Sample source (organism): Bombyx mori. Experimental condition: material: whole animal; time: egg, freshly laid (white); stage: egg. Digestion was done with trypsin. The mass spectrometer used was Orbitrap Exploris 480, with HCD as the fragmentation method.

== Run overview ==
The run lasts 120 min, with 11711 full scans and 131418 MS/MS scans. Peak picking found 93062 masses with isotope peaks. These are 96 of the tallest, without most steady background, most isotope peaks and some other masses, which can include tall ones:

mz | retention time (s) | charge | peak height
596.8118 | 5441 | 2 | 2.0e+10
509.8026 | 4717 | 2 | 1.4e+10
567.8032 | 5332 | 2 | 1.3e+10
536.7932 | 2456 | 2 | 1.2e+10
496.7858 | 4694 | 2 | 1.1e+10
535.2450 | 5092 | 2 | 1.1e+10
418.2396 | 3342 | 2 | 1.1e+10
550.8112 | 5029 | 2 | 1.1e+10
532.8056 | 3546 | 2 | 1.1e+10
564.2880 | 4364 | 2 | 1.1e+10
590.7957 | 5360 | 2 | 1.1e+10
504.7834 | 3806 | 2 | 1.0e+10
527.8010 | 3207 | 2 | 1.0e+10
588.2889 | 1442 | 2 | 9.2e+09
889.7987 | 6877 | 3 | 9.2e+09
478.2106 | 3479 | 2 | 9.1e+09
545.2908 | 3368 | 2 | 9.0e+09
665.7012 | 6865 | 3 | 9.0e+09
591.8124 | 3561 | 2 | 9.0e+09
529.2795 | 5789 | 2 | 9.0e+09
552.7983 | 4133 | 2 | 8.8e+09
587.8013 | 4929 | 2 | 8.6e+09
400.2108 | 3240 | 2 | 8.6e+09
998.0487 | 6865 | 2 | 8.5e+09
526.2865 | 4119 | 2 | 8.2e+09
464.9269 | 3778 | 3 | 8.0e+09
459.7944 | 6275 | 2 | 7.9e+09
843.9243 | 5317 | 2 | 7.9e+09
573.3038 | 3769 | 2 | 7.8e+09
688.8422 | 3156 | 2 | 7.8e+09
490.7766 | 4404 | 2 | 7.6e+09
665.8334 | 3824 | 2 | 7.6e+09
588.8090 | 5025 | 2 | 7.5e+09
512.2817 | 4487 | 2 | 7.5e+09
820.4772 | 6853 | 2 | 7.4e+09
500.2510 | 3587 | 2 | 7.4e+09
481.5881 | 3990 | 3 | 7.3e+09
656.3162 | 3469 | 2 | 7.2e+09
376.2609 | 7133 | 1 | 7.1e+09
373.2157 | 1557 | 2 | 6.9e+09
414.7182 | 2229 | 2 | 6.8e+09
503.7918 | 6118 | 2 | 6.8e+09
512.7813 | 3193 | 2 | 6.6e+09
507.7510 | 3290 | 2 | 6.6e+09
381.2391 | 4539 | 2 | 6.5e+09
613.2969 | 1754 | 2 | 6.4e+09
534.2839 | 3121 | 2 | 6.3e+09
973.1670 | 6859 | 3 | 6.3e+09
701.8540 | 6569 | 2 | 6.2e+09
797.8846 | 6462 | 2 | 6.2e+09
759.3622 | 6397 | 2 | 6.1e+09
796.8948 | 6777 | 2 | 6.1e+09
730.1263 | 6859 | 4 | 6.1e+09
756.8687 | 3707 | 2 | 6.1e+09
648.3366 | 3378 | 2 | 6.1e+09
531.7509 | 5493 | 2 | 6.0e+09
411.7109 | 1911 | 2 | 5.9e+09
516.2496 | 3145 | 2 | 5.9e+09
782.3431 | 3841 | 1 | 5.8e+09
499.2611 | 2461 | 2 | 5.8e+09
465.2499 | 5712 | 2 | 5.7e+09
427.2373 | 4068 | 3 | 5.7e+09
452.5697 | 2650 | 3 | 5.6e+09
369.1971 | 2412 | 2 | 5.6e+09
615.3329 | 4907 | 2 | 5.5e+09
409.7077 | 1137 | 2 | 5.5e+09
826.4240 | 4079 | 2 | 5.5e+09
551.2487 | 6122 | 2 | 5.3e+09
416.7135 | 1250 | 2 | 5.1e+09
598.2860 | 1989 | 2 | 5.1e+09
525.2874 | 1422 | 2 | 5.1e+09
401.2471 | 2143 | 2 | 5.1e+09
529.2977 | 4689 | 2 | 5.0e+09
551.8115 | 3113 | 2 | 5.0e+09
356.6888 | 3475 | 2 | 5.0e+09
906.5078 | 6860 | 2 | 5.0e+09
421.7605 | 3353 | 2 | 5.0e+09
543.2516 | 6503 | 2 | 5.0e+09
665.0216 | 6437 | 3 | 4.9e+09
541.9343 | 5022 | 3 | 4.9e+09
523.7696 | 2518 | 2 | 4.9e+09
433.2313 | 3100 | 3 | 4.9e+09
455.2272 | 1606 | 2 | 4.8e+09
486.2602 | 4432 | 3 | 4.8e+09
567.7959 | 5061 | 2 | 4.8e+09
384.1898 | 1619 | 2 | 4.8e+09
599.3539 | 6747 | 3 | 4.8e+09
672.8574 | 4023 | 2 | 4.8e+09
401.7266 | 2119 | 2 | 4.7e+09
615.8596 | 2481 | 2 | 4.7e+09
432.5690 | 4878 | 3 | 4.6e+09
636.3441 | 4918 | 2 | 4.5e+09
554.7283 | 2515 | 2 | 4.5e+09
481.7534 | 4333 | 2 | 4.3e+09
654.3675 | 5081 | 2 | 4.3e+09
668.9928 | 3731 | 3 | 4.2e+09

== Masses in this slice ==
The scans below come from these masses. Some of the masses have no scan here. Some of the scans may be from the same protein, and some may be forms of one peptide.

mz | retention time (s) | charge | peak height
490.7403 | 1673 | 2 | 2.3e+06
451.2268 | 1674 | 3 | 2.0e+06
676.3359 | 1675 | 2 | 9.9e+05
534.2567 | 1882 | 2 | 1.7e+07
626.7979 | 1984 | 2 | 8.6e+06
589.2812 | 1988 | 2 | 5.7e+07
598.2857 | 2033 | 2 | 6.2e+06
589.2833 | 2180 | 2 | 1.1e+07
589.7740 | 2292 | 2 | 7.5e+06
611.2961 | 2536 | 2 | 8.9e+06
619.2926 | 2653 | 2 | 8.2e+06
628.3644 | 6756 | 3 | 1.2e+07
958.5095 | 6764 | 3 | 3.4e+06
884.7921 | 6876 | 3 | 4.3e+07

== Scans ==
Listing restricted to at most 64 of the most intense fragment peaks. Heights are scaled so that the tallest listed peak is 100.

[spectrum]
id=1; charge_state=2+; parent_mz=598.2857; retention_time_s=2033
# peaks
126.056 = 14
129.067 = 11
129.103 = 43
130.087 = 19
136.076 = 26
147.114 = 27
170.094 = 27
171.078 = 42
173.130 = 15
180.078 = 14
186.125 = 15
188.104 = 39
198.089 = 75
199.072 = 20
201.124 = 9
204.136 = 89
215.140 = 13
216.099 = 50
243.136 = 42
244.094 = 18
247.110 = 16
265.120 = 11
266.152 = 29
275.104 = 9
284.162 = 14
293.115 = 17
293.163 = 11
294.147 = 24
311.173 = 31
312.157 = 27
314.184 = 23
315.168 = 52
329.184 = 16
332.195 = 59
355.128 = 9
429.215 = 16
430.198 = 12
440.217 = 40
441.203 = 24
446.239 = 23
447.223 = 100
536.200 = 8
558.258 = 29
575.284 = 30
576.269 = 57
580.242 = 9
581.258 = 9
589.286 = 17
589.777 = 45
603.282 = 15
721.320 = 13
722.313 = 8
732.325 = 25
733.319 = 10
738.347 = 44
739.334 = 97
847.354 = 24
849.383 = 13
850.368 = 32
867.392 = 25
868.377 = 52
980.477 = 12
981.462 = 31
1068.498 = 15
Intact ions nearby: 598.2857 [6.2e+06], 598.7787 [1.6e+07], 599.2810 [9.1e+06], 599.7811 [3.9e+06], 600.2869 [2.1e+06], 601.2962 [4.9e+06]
Peak assignments:
- 147.114: y1+ +K
- 204.136: y2+ +G
- 332.195: y3+ +Q
- 446.239: y4+ +N
- 575.284: y5+ +E
- 738.347: y6+ +Y
- 867.392: y7+ +E
- 980.477: y8+ +L
- 216.099: b2+ +QS
- 329.184: b3+ +L
- 129.103: y1-H2O+
- 130.087: y1-NH3+
- 186.125: y2-H2O+
- 314.184: y3-H2O+
- 315.168: y3-NH3+
- 429.215: y4-NH3+
- 558.258: y5-NH3+
- 721.320: y6-NH3+
- 849.383: y7-H2O+
- 850.368: y7-NH3+
- 198.089: b2-H2O+
- 199.072: b2-NH3+
- 311.173: b3-H2O+
- 312.157: b3-NH3+
- 440.217: b4-H2O+
- 441.203: b4-NH3+
- 603.282: b5-H2O+
- 732.325: b6-H2O+
- 847.354: b7-NH3+
- 188.104: a2+
- 589.286: parent-H2O++
- 589.777: parent-NH3++
- 173.130: int(SL-CO)
- 201.124: int(SL)
- 215.140: int(LE-CO)
- 243.136: int(LE)
- 244.094: int(EN)
- 265.120: int(EY-CO)
- 275.104: int(EY-H2O)
- 293.115: int(EY)
- 536.200: int(EYEN)
- 136.076: immonium Y
Shortlist:
#1 QSLEYENQGK, very high
From: Low molecular mass lipoprotein 4 (LP4, Q00801) (or a close relative)

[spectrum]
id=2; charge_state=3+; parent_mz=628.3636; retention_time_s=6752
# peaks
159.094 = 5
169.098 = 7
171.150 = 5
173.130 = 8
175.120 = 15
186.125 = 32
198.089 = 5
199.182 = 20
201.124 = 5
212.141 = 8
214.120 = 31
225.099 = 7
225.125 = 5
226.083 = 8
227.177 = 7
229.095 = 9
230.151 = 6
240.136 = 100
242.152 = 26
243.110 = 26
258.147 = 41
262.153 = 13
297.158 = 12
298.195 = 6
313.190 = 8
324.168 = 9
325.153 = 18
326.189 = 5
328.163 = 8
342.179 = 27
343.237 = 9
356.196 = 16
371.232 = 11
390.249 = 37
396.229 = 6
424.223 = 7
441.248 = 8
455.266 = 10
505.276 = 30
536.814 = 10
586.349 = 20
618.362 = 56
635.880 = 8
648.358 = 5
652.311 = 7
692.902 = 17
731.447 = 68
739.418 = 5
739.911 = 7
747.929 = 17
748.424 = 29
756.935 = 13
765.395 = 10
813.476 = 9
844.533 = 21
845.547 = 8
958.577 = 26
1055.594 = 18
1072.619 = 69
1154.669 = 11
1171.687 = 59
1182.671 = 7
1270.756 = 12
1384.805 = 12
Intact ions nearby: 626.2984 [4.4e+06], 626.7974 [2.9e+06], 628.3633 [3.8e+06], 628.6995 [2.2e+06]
Peak assignments:
- 175.120: y1+ +R
- 262.153: y2+ +S
- 390.249: y3+ +K
- 505.276: y4+ +D
- 618.362: y5+ +I
- 731.447: y6+ +I
- 844.533: y7+ +L
- 958.577: y8+ +N
- 1072.619: y9+ +N
- 536.814: y9++
- 1171.687: y10+ +V
- 586.349: y10++
- 1270.756: y11+ +V
- 635.880: y11++
- 1384.805: y12+ +N
- 692.902: y12++
- 756.935: y13++ +Q
- 813.476: y14++ +I
- 258.147: b3+ +GSI
- 371.232: b4+ +I
- 1055.594: y9-NH3+
- 1154.669: y10-NH3+
- 747.929: y13-H2O++
- 748.424: y13-NH3++
- 240.136: b3-H2O+
- 230.151: a3+
- 343.237: a4+
- 173.130: int(SI-CO)
- 186.125: int(NV-CO)
- 199.182: int(II-CO)
- 201.124: int(SI)
- 214.120: int(NV)
- 227.177: int(II)
- 229.095: int(NN)
- 242.152: int(IQ)
- 243.110: int(QN)
- 313.190: int(NVV)
- 328.163: int(VNN)
- 342.179: int(QNV)
- 356.196: int(IQN)
- 441.248: int(QNVV)
- 455.266: int(IQNV)
Shortlist:
#1 GSIIQNVVNNLIIDKSR, very high
From: Low molecular mass lipoprotein 4 (LP4, Q00801)

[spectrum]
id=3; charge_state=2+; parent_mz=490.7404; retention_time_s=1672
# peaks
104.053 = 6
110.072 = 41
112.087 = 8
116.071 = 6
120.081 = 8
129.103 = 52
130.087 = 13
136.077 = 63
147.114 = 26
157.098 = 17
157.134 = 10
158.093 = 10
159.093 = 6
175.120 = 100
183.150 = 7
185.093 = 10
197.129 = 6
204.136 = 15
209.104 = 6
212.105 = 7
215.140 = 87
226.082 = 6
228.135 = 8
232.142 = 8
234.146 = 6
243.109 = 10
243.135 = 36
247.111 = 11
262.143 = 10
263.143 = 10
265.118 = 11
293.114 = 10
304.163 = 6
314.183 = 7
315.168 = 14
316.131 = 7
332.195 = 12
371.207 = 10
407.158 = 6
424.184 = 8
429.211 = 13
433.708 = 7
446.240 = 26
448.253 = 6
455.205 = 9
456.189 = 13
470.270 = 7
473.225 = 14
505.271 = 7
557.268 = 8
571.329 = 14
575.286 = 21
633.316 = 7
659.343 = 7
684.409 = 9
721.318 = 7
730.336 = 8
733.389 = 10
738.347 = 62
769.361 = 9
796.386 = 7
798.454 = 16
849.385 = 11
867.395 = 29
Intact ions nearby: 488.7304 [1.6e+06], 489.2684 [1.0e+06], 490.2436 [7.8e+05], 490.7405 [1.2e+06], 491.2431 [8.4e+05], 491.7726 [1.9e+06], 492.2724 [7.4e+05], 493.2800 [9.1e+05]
Compared with scan 1, the neutral mass is about 215.09 Da lighter. Shared peaks include scan 1's y1+, y2+, y3+, y4+, y5+, y6+ and y7+.
Peak assignments:
- 147.114: y1+ +K
- 204.136: y2+ +G
- 332.195: y3+ +Q
- 446.240: y4+ +N
- 575.286: y5+ +E
- 738.347: y6+ +Y
- 867.395: y7+ +E
- 243.135: b2+ +LE
- 129.103: y1-H2O+
- 130.087: y1-NH3+
- 314.183: y3-H2O+
- 315.168: y3-NH3+
- 429.211: y4-NH3+
- 557.268: y5-H2O+
- 721.318: y6-NH3+
- 849.385: y7-H2O+
- 215.140: a2+
- 243.109: int(NQ)
- 265.118: int(EY-CO)
- 293.114: int(EY)
- 407.158: int(YEN)
- 136.077: immonium Y
Shortlist:
#1 LEYENQGK, very high
From: Low molecular mass lipoprotein 4 (LP4, Q00801) (or a close relative)

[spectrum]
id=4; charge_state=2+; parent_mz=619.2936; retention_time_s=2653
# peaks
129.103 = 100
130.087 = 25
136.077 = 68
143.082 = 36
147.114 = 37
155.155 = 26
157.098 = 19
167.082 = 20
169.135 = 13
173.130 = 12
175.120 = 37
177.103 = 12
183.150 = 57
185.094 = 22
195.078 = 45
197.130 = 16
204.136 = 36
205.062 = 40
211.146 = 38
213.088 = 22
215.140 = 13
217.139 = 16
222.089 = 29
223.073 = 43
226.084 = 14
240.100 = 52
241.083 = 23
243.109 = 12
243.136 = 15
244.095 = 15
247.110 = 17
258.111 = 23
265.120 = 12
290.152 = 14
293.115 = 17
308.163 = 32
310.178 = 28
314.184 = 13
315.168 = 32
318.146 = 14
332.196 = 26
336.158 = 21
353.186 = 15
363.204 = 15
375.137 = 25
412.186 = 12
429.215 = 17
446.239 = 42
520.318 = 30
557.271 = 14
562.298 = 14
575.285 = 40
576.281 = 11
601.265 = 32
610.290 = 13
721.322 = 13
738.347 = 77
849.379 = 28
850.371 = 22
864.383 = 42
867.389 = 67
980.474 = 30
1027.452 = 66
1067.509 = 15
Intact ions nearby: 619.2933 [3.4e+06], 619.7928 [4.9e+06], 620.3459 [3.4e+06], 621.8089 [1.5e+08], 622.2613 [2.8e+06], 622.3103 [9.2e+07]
Compared with scan 1, this peptide measures about 42.02 Da heavier. Shared peaks include scan 1's y1+, y2+, y3+, y4+, y5+, y6+, y7+ and y8+. Shifted by that mass: scan 1's b2+ to 258.111.
Peak assignments:
- 147.114: y1+ +K
- 204.136: y2+ +G
- 332.196: y3+ +Q
- 446.239: y4+ +N
- 575.285: y5+ +E
- 738.347: y6+ +Y
- 867.389: y7+ +E
- 980.474: y8+ +L
- 1067.509: y9+ +S
- 258.111: b2+ +(+42.01)-QS
- 129.103: y1-H2O+
- 130.087: y1-NH3+
- 314.184: y3-H2O+
- 315.168: y3-NH3+
- 429.215: y4-NH3+
- 557.271: y5-H2O+
- 721.322: y6-NH3+
- 849.379: y7-H2O+
- 850.371: y7-NH3+
- 240.100: b2-H2O+
- 241.083: b2-NH3+
- 353.186: b3-H2O+
- 143.082: a1+
- 610.290: parent-H2O++
- 215.140: int(LE-CO)
- 226.084: int(EN-H2O)
- 243.109: int(NQ)
- 243.136: int(LE)
- 244.095: int(EN)
- 265.120: int(EY-CO)
- 293.115: int(EY)
- 136.077: immonium Y
Shortlist:
#1 (+42.01)-QSLEYENQGK, high
From: Low molecular mass lipoprotein 4 (LP4, Q00801) (or a close relative)

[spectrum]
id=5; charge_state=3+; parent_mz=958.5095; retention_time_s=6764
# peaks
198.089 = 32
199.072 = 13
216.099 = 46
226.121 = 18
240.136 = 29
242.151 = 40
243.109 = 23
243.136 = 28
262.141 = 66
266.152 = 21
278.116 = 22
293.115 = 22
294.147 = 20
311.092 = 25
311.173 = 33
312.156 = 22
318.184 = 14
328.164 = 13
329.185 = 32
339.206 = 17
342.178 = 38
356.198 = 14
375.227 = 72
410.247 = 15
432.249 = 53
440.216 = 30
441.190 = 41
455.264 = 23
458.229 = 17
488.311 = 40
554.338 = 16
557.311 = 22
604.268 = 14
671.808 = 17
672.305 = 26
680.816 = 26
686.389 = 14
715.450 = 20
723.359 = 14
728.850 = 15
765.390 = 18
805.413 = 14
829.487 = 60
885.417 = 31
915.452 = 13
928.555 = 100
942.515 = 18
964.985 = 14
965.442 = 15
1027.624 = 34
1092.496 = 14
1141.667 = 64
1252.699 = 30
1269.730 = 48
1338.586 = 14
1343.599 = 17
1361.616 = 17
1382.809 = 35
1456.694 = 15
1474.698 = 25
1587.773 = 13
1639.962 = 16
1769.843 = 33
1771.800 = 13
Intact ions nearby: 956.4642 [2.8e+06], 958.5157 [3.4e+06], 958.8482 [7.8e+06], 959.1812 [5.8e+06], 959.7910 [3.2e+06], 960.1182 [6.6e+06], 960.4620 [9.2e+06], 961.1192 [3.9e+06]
Peak assignments:
- 262.141: y2+ +DK
- 375.227: y3+ +I
- 488.311: y4+ +I
- 715.450: y6+ +NL
- 829.487: y7+ +N
- 928.555: y8+ +V
- 1027.624: y9+ +V
- 1141.667: y10+ +N
- 1269.730: y11+ +Q
- 1382.809: y12+ +I
- 1639.962: y15+ +GSI
- 216.099: b2+ +QS
- 329.185: b3+ +L
- 458.229: b4+ +E
- 1252.699: y11-NH3+
- 198.089: b2-H2O+
- 199.072: b2-NH3+
- 311.173: b3-H2O+
- 312.156: b3-NH3+
- 440.216: b4-H2O+
- 604.268: b5-NH3+
- 1361.616: b12-NH3+
- 680.816: b12-H2O++
- 1474.698: b13-NH3+
- 1587.773: b14-NH3+
- 915.452: b16-NH3++
- 964.985: b17-NH3++
- 242.151: int(IQ)
- 243.109: int(NQ)
- 243.136: int(LE)
- 293.115: int(EY)
- 328.164: int(VNN)
- 342.178: int(QNV)
- 356.198: int(IQN)
- 455.264: int(IQNV)
Shortlist:
#1 QSLEYENQGK(+57.02)GSIIQNVVNNLIIDK, moderate
#2 QSLEYE(+57.02)NQGKGSIIQNVVNNLIIDK, very low
From: Low molecular mass lipoprotein 4 (LP4, Q00801), if the peptide is right

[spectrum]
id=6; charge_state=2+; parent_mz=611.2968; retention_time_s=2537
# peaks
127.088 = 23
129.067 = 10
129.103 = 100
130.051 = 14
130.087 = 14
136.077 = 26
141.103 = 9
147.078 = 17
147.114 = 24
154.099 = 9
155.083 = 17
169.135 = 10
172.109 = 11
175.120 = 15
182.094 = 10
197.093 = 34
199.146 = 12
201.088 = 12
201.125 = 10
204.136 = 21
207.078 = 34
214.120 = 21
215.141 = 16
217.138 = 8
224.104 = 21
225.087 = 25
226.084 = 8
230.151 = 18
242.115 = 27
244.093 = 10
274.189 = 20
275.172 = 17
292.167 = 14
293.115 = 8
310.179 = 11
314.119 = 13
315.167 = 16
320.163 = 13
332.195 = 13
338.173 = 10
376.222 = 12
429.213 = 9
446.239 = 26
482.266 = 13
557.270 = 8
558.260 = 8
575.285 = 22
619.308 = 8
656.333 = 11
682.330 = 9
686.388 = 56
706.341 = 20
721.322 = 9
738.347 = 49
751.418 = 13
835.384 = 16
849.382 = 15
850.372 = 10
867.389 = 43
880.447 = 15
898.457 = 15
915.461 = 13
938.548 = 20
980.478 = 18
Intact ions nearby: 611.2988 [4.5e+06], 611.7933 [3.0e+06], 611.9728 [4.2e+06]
Relative to scan 1, this peptide measures about 26.02 Da heavier. The peaks in common include that scan's y1+, y2+, y3+, y4+, y5+, y6+, y7+ and y8+. Shifted by that mass: scan 1's b2+ to 242.115.
Peak assignments:
- 147.114: y1+ +K
- 204.136: y2+ +G
- 332.195: y3+ +Q
- 446.239: y4+ +N
- 575.285: y5+ +E
- 738.347: y6+ +Y
- 867.389: y7+ +E
- 980.478: y8+ +L
- 155.083: b1+ +(+26.02)-Q
- 242.115: b2+ +S
- 129.103: y1-H2O+
- 130.087: y1-NH3+
- 315.167: y3-NH3+
- 429.213: y4-NH3+
- 557.270: y5-H2O+
- 558.260: y5-NH3+
- 721.322: y6-NH3+
- 849.382: y7-H2O+
- 224.104: b2-H2O+
- 225.087: b2-NH3+
- 338.173: b3-NH3+
- 127.088: a1+
- 214.120: a2+
- 201.125: int(SL)
- 226.084: int(EN-H2O)
- 244.093: int(EN)
- 293.115: int(EY)
- 136.077: immonium Y
Shortlist:
#1 (+26.02)-QSLEYENQGK, high
From: Low molecular mass lipoprotein 4 (LP4, Q00801) (or a close relative)

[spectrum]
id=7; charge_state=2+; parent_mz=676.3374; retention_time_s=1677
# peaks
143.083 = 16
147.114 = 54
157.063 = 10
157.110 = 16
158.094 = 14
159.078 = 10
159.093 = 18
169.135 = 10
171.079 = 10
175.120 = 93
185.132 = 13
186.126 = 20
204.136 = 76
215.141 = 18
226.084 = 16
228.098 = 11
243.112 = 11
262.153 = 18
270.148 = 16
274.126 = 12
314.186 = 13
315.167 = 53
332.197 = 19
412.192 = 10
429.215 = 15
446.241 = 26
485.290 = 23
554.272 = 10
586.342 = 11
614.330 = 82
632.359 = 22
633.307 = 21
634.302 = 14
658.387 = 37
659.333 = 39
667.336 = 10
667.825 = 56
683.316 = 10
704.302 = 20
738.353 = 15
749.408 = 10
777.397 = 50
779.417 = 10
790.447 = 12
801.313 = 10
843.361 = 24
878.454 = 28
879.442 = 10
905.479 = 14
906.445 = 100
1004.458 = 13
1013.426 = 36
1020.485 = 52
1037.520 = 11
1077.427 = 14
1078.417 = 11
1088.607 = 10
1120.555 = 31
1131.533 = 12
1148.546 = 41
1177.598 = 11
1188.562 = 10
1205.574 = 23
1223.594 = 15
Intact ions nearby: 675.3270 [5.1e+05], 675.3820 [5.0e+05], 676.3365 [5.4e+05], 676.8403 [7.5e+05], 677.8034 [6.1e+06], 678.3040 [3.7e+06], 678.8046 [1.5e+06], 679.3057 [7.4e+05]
Against scan 1, this peptide measures about 156.10 Da heavier. Shared peaks include that scan's y1+, y2+, y3+, y4+ and y6+. Moved by the same mass: scan 1's b3+ to 485.290 (b4+ here).
Peak assignments:
- 147.114: y1+ +K
- 204.136: y2+ +G
- 332.197: y3+ +Q
- 446.241: y4+ +N
- 738.353: y6+ +YE
- 485.290: b4+
- 614.330: b5+ +E
- 777.397: b6+ +Y
- 906.445: b7+ +E
- 1020.485: b8+ +N
- 1148.546: b9+ +Q
- 1205.574: b10+ +G
- 186.126: y2-H2O+
- 314.186: y3-H2O+
- 315.167: y3-NH3+
- 429.215: y4-NH3+
- 1131.533: b9-NH3+
- 1188.562: b10-NH3+
- 749.408: a6+
- 1120.555: a9+
- 667.336: parent-H2O++
- 667.825: parent-NH3++
- 243.112: int(NQ)
Shortlist:
#1 RQSLEYENQGK, very high
From: Low molecular mass lipoprotein 4 (LP4, Q00801) (or a close relative)

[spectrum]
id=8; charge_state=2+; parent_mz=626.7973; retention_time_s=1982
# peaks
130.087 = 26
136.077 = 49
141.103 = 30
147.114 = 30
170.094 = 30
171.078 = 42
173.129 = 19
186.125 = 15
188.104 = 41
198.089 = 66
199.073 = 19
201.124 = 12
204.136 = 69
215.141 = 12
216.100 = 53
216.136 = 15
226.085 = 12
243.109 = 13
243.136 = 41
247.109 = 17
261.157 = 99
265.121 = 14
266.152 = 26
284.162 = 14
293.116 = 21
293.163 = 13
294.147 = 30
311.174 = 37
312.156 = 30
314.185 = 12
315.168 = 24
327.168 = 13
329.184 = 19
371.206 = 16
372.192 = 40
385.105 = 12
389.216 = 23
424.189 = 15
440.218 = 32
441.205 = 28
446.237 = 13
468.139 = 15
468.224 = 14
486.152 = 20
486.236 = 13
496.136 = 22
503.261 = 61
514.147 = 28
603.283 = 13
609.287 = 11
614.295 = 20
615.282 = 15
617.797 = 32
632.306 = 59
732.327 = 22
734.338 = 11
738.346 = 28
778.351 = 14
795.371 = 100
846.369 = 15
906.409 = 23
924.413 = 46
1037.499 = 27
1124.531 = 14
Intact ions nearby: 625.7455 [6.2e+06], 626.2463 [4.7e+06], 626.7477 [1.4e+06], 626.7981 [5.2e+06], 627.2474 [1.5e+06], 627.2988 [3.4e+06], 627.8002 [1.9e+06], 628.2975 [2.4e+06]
Against scan 1, this peptide measures about 57.02 Da heavier. Recurring here: that scan's b2+ and b3+. Shifted by that mass: that scan's y1+ to 204.136, y2+ to 261.157, y3+ to 389.216, y4+ to 503.261, y5+ to 632.306.
Peak assignments:
- 204.136: y1+ +K(+57.02)
- 261.157: y2+ +G
- 389.216: y3+ +Q
- 503.261: y4+ +N
- 632.306: y5+ +E
- 795.371: y6+ +Y
- 924.413: y7+ +E
- 1037.499: y8+ +L
- 1124.531: y9+ +S
- 216.100: b2+ +QS
- 329.184: b3+ +L
- 186.125: y1-H2O+
- 371.206: y3-H2O+
- 372.192: y3-NH3+
- 486.236: y4-NH3+
- 614.295: y5-H2O+
- 615.282: y5-NH3+
- 906.409: y7-H2O+
- 198.089: b2-H2O+
- 199.073: b2-NH3+
- 311.174: b3-H2O+
- 312.156: b3-NH3+
- 440.218: b4-H2O+
- 441.205: b4-NH3+
- 603.283: b5-H2O+
- 732.327: b6-H2O+
- 846.369: b7-H2O+
- 188.104: a2+
- 617.797: parent-H2O++
- 173.129: int(SL-CO)
- 201.124: int(SL)
- 215.141: int(LE-CO)
- 243.109: int(NQ)
- 243.136: int(LE)
- 265.121: int(EY-CO)
- 293.116: int(EY)
- 136.077: immonium Y
Shortlist:
#1 QSLEYENQGK(+57.02), moderate
From: Low molecular mass lipoprotein 4 (LP4, Q00801) (or a close relative), if the peptide is right

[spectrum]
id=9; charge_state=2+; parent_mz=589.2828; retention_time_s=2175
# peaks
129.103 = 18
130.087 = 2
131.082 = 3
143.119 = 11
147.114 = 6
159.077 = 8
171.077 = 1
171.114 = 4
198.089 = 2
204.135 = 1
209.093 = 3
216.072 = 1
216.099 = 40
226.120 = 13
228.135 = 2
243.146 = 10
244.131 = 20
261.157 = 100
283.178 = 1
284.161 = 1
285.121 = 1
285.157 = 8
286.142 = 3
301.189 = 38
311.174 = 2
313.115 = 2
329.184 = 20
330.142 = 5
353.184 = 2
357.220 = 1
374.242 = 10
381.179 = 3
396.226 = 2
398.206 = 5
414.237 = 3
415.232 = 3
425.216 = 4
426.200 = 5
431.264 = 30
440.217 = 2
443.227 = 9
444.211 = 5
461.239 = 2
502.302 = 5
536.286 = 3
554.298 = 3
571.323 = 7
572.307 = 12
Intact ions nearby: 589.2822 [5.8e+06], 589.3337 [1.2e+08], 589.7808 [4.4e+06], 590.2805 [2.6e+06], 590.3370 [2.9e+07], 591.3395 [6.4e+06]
Peak assignments:
- 147.114: y1+ +K
- 204.135: y2+ +G
- 216.099: b2+ +QS
- 329.184: b3+ +L
- 129.103: y1-H2O+
- 130.087: y1-NH3+
- 198.089: b2-H2O+
- 311.174: b3-H2O+
- 440.217: b4-H2O+
- 301.189: a3+
Shortlist:
#1 QSLEYE(-18.01)NQGK, low
#2 QSLE(-18.01)YENQGK, very low
From: Low molecular mass lipoprotein 4 (LP4, Q00801) (or a close relative)

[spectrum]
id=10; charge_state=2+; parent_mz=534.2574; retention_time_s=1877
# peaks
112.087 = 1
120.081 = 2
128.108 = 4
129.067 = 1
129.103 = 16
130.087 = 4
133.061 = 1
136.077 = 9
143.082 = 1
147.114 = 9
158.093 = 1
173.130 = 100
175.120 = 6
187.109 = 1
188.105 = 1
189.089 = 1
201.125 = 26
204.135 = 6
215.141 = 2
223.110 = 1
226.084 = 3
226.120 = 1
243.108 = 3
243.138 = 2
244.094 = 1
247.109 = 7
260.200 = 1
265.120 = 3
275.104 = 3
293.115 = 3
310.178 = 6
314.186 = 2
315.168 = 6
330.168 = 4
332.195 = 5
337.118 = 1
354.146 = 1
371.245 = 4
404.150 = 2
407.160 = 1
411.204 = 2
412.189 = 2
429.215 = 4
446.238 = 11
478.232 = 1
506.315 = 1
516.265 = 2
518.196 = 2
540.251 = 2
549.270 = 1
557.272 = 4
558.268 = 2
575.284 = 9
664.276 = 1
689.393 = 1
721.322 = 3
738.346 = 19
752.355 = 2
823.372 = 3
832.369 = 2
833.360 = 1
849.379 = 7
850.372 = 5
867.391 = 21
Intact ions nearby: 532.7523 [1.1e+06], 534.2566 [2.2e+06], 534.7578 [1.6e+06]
Relative to scan 3, the neutral mass is about 87.03 Da heavier. The peaks in common include scan 3's y1+, y2+, y3+, y4+, y5+, y6+ and y7+. Moved by the same mass: scan 3's b2+ to 330.168 (b3+ here).
Peak assignments:
- 147.114: y1+ +K
- 204.135: y2+ +G
- 332.195: y3+ +Q
- 446.238: y4+ +N
- 575.284: y5+ +E
- 738.346: y6+ +Y
- 867.391: y7+ +E
- 201.125: b2+ +SL
- 330.168: b3+ +E
- 129.103: y1-H2O+
- 130.087: y1-NH3+
- 187.109: y2-NH3+
- 314.186: y3-H2O+
- 315.168: y3-NH3+
- 429.215: y4-NH3+
- 557.272: y5-H2O+
- 721.322: y6-NH3+
- 849.379: y7-H2O+
- 850.372: y7-NH3+
- 173.130: a2+
- 226.084: int(EN-H2O)
- 243.108: int(NQ)
- 244.094: int(EN)
- 265.120: int(EY-CO)
- 275.104: int(EY-H2O)
- 293.115: int(EY)
- 407.160: int(YEN)
- 136.077: immonium Y
Shortlist:
#1 SLEYENQGK, very high
From: Low molecular mass lipoprotein 4 (LP4, Q00801) (or a close relative)

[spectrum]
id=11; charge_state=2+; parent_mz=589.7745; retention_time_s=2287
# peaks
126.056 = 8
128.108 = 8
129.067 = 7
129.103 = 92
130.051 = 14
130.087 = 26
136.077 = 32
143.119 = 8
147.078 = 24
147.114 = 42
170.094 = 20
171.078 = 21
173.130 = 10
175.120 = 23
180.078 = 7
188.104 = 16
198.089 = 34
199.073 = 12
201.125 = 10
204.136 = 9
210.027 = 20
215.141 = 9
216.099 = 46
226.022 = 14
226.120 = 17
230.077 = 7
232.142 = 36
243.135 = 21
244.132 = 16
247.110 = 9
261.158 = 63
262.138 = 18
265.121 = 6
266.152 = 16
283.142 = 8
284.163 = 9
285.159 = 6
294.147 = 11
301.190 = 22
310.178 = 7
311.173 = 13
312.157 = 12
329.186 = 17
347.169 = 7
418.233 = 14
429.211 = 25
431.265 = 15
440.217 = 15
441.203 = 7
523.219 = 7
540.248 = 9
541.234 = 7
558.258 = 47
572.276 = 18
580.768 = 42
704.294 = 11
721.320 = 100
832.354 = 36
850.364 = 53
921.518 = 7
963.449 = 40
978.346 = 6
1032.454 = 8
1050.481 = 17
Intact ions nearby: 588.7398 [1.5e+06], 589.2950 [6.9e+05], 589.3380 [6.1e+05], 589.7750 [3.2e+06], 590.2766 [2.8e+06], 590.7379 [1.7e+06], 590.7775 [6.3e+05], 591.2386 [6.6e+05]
Compared with scan 1, the neutral mass is about 17.02 Da lighter. The peaks in common include that scan's b2+, b3+, y1+ and y2+. Shifted by that mass: that scan's y4+ to 429.211, y5+ to 558.258, y6+ to 721.320, y7+ to 850.364, y8+ to 963.449.
Peak assignments:
- 147.114: y1+ +K
- 204.136: y2+ +G
- 429.211: y4+ +N(-17.03)Q
- 558.258: y5+ +E
- 721.320: y6+ +Y
- 850.364: y7+ +E
- 963.449: y8+ +L
- 1050.481: y9+ +S
- 216.099: b2+ +QS
- 329.186: b3+ +L
- 129.103: y1-H2O+
- 130.087: y1-NH3+
- 540.248: y5-H2O+
- 541.234: y5-NH3+
- 704.294: y6-NH3+
- 832.354: y7-H2O+
- 198.089: b2-H2O+
- 199.073: b2-NH3+
- 311.173: b3-H2O+
- 312.157: b3-NH3+
- 440.217: b4-H2O+
- 441.203: b4-NH3+
- 188.104: a2+
- 301.190: a3+
- 580.768: parent-H2O++
- 173.130: int(SL-CO)
- 201.125: int(SL)
- 215.141: int(LE-CO)
- 243.135: int(LE)
- 136.077: immonium Y
Shortlist:
#1 QSLEYEN(-17.03)QGK, low
#2 QSLEYENQ(-17.03)GK, very low
From: Low molecular mass lipoprotein 4 (LP4, Q00801) (or a close relative), if the peptide is right

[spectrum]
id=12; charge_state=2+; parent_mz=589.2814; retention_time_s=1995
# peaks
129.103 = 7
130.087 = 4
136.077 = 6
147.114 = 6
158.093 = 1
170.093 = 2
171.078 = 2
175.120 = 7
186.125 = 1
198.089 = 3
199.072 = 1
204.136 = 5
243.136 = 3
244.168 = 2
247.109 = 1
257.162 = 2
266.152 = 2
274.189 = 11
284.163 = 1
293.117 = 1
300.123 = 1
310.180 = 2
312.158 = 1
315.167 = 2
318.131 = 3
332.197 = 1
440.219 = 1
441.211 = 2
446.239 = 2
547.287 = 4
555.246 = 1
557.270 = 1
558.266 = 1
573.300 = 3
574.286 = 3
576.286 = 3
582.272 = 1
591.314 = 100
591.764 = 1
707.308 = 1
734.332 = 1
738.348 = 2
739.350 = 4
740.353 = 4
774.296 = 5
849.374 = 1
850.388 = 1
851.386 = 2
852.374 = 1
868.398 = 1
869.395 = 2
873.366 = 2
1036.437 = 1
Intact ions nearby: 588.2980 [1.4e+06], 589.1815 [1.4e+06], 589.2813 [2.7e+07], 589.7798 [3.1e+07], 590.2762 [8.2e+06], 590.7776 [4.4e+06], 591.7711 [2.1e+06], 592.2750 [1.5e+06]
Against scan 1, the neutral mass is about 18.01 Da lighter. Recurring here: scan 1's y1+, y2+, y3+, y4+ and y6+. Moved by the same mass: that scan's y7+ to 849.374.
Peak assignments:
- 147.114: y1+ +K
- 204.136: y2+ +G
- 332.197: y3+ +Q
- 446.239: y4+ +N
- 738.348: y6+ +YE
- 849.374: y7+ +E(-18.01)
- 440.219: b4+
- 129.103: y1-H2O+
- 130.087: y1-NH3+
- 186.125: y2-H2O+
- 315.167: y3-NH3+
- 557.270: y5-H2O+
- 198.089: b2-H2O+
- 199.072: b2-NH3+
- 312.158: b3-NH3+
- 136.077: immonium Y
Shortlist:
#1 QSLE(-18.01)YENQGK, moderate
#2 QSLEYE(-18.01)NQGK, very low
From: Low molecular mass lipoprotein 4 (LP4, Q00801) (or a close relative)

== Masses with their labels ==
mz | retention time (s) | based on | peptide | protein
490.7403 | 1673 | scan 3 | LEYENQGK | LP4 (or a close relative)
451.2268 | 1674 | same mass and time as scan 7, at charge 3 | RQSLEYENQGK | LP4 (or a close relative)
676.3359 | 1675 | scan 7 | RQSLEYENQGK | LP4 (or a close relative)
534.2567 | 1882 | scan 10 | SLEYENQGK | LP4 (or a close relative)
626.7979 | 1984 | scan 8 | QSLEYENQGK(+57.02) (uncertain) | LP4 (or a close relative), if the peptide is right
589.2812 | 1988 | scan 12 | QSLE(-18.01)YENQGK (site uncertain) | LP4 (or a close relative)
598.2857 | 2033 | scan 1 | QSLEYENQGK | LP4 (or a close relative)
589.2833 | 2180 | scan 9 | QSLEYE(-18.01)NQGK (site uncertain) | LP4 (or a close relative)
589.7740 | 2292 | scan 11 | QSLEYEN(-17.03)QGK (uncertain) | LP4 (or a close relative), if the peptide is right
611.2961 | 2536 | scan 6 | (+26.02)-QSLEYENQGK | LP4 (or a close relative)
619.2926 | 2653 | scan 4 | (+42.01)-QSLEYENQGK | LP4 (or a close relative)
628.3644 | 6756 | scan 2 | GSIIQNVVNNLIIDKSR | LP4
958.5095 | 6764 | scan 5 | QSLEYENQGK(+57.02)GSIIQNVVNNLIIDK (uncertain) | LP4, if the peptide is right
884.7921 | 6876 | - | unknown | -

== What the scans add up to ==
- Scans 1, 2, 3, 4, 6, 7, 9, 10 and 12: 5 peptides of Low molecular mass lipoprotein 4 (LP4, Q00801). These scans cover residues 51-78 of its 263 residues. 4 of the peptides could also come from a close relative. Scans 5, 8 and 11 may belong here too.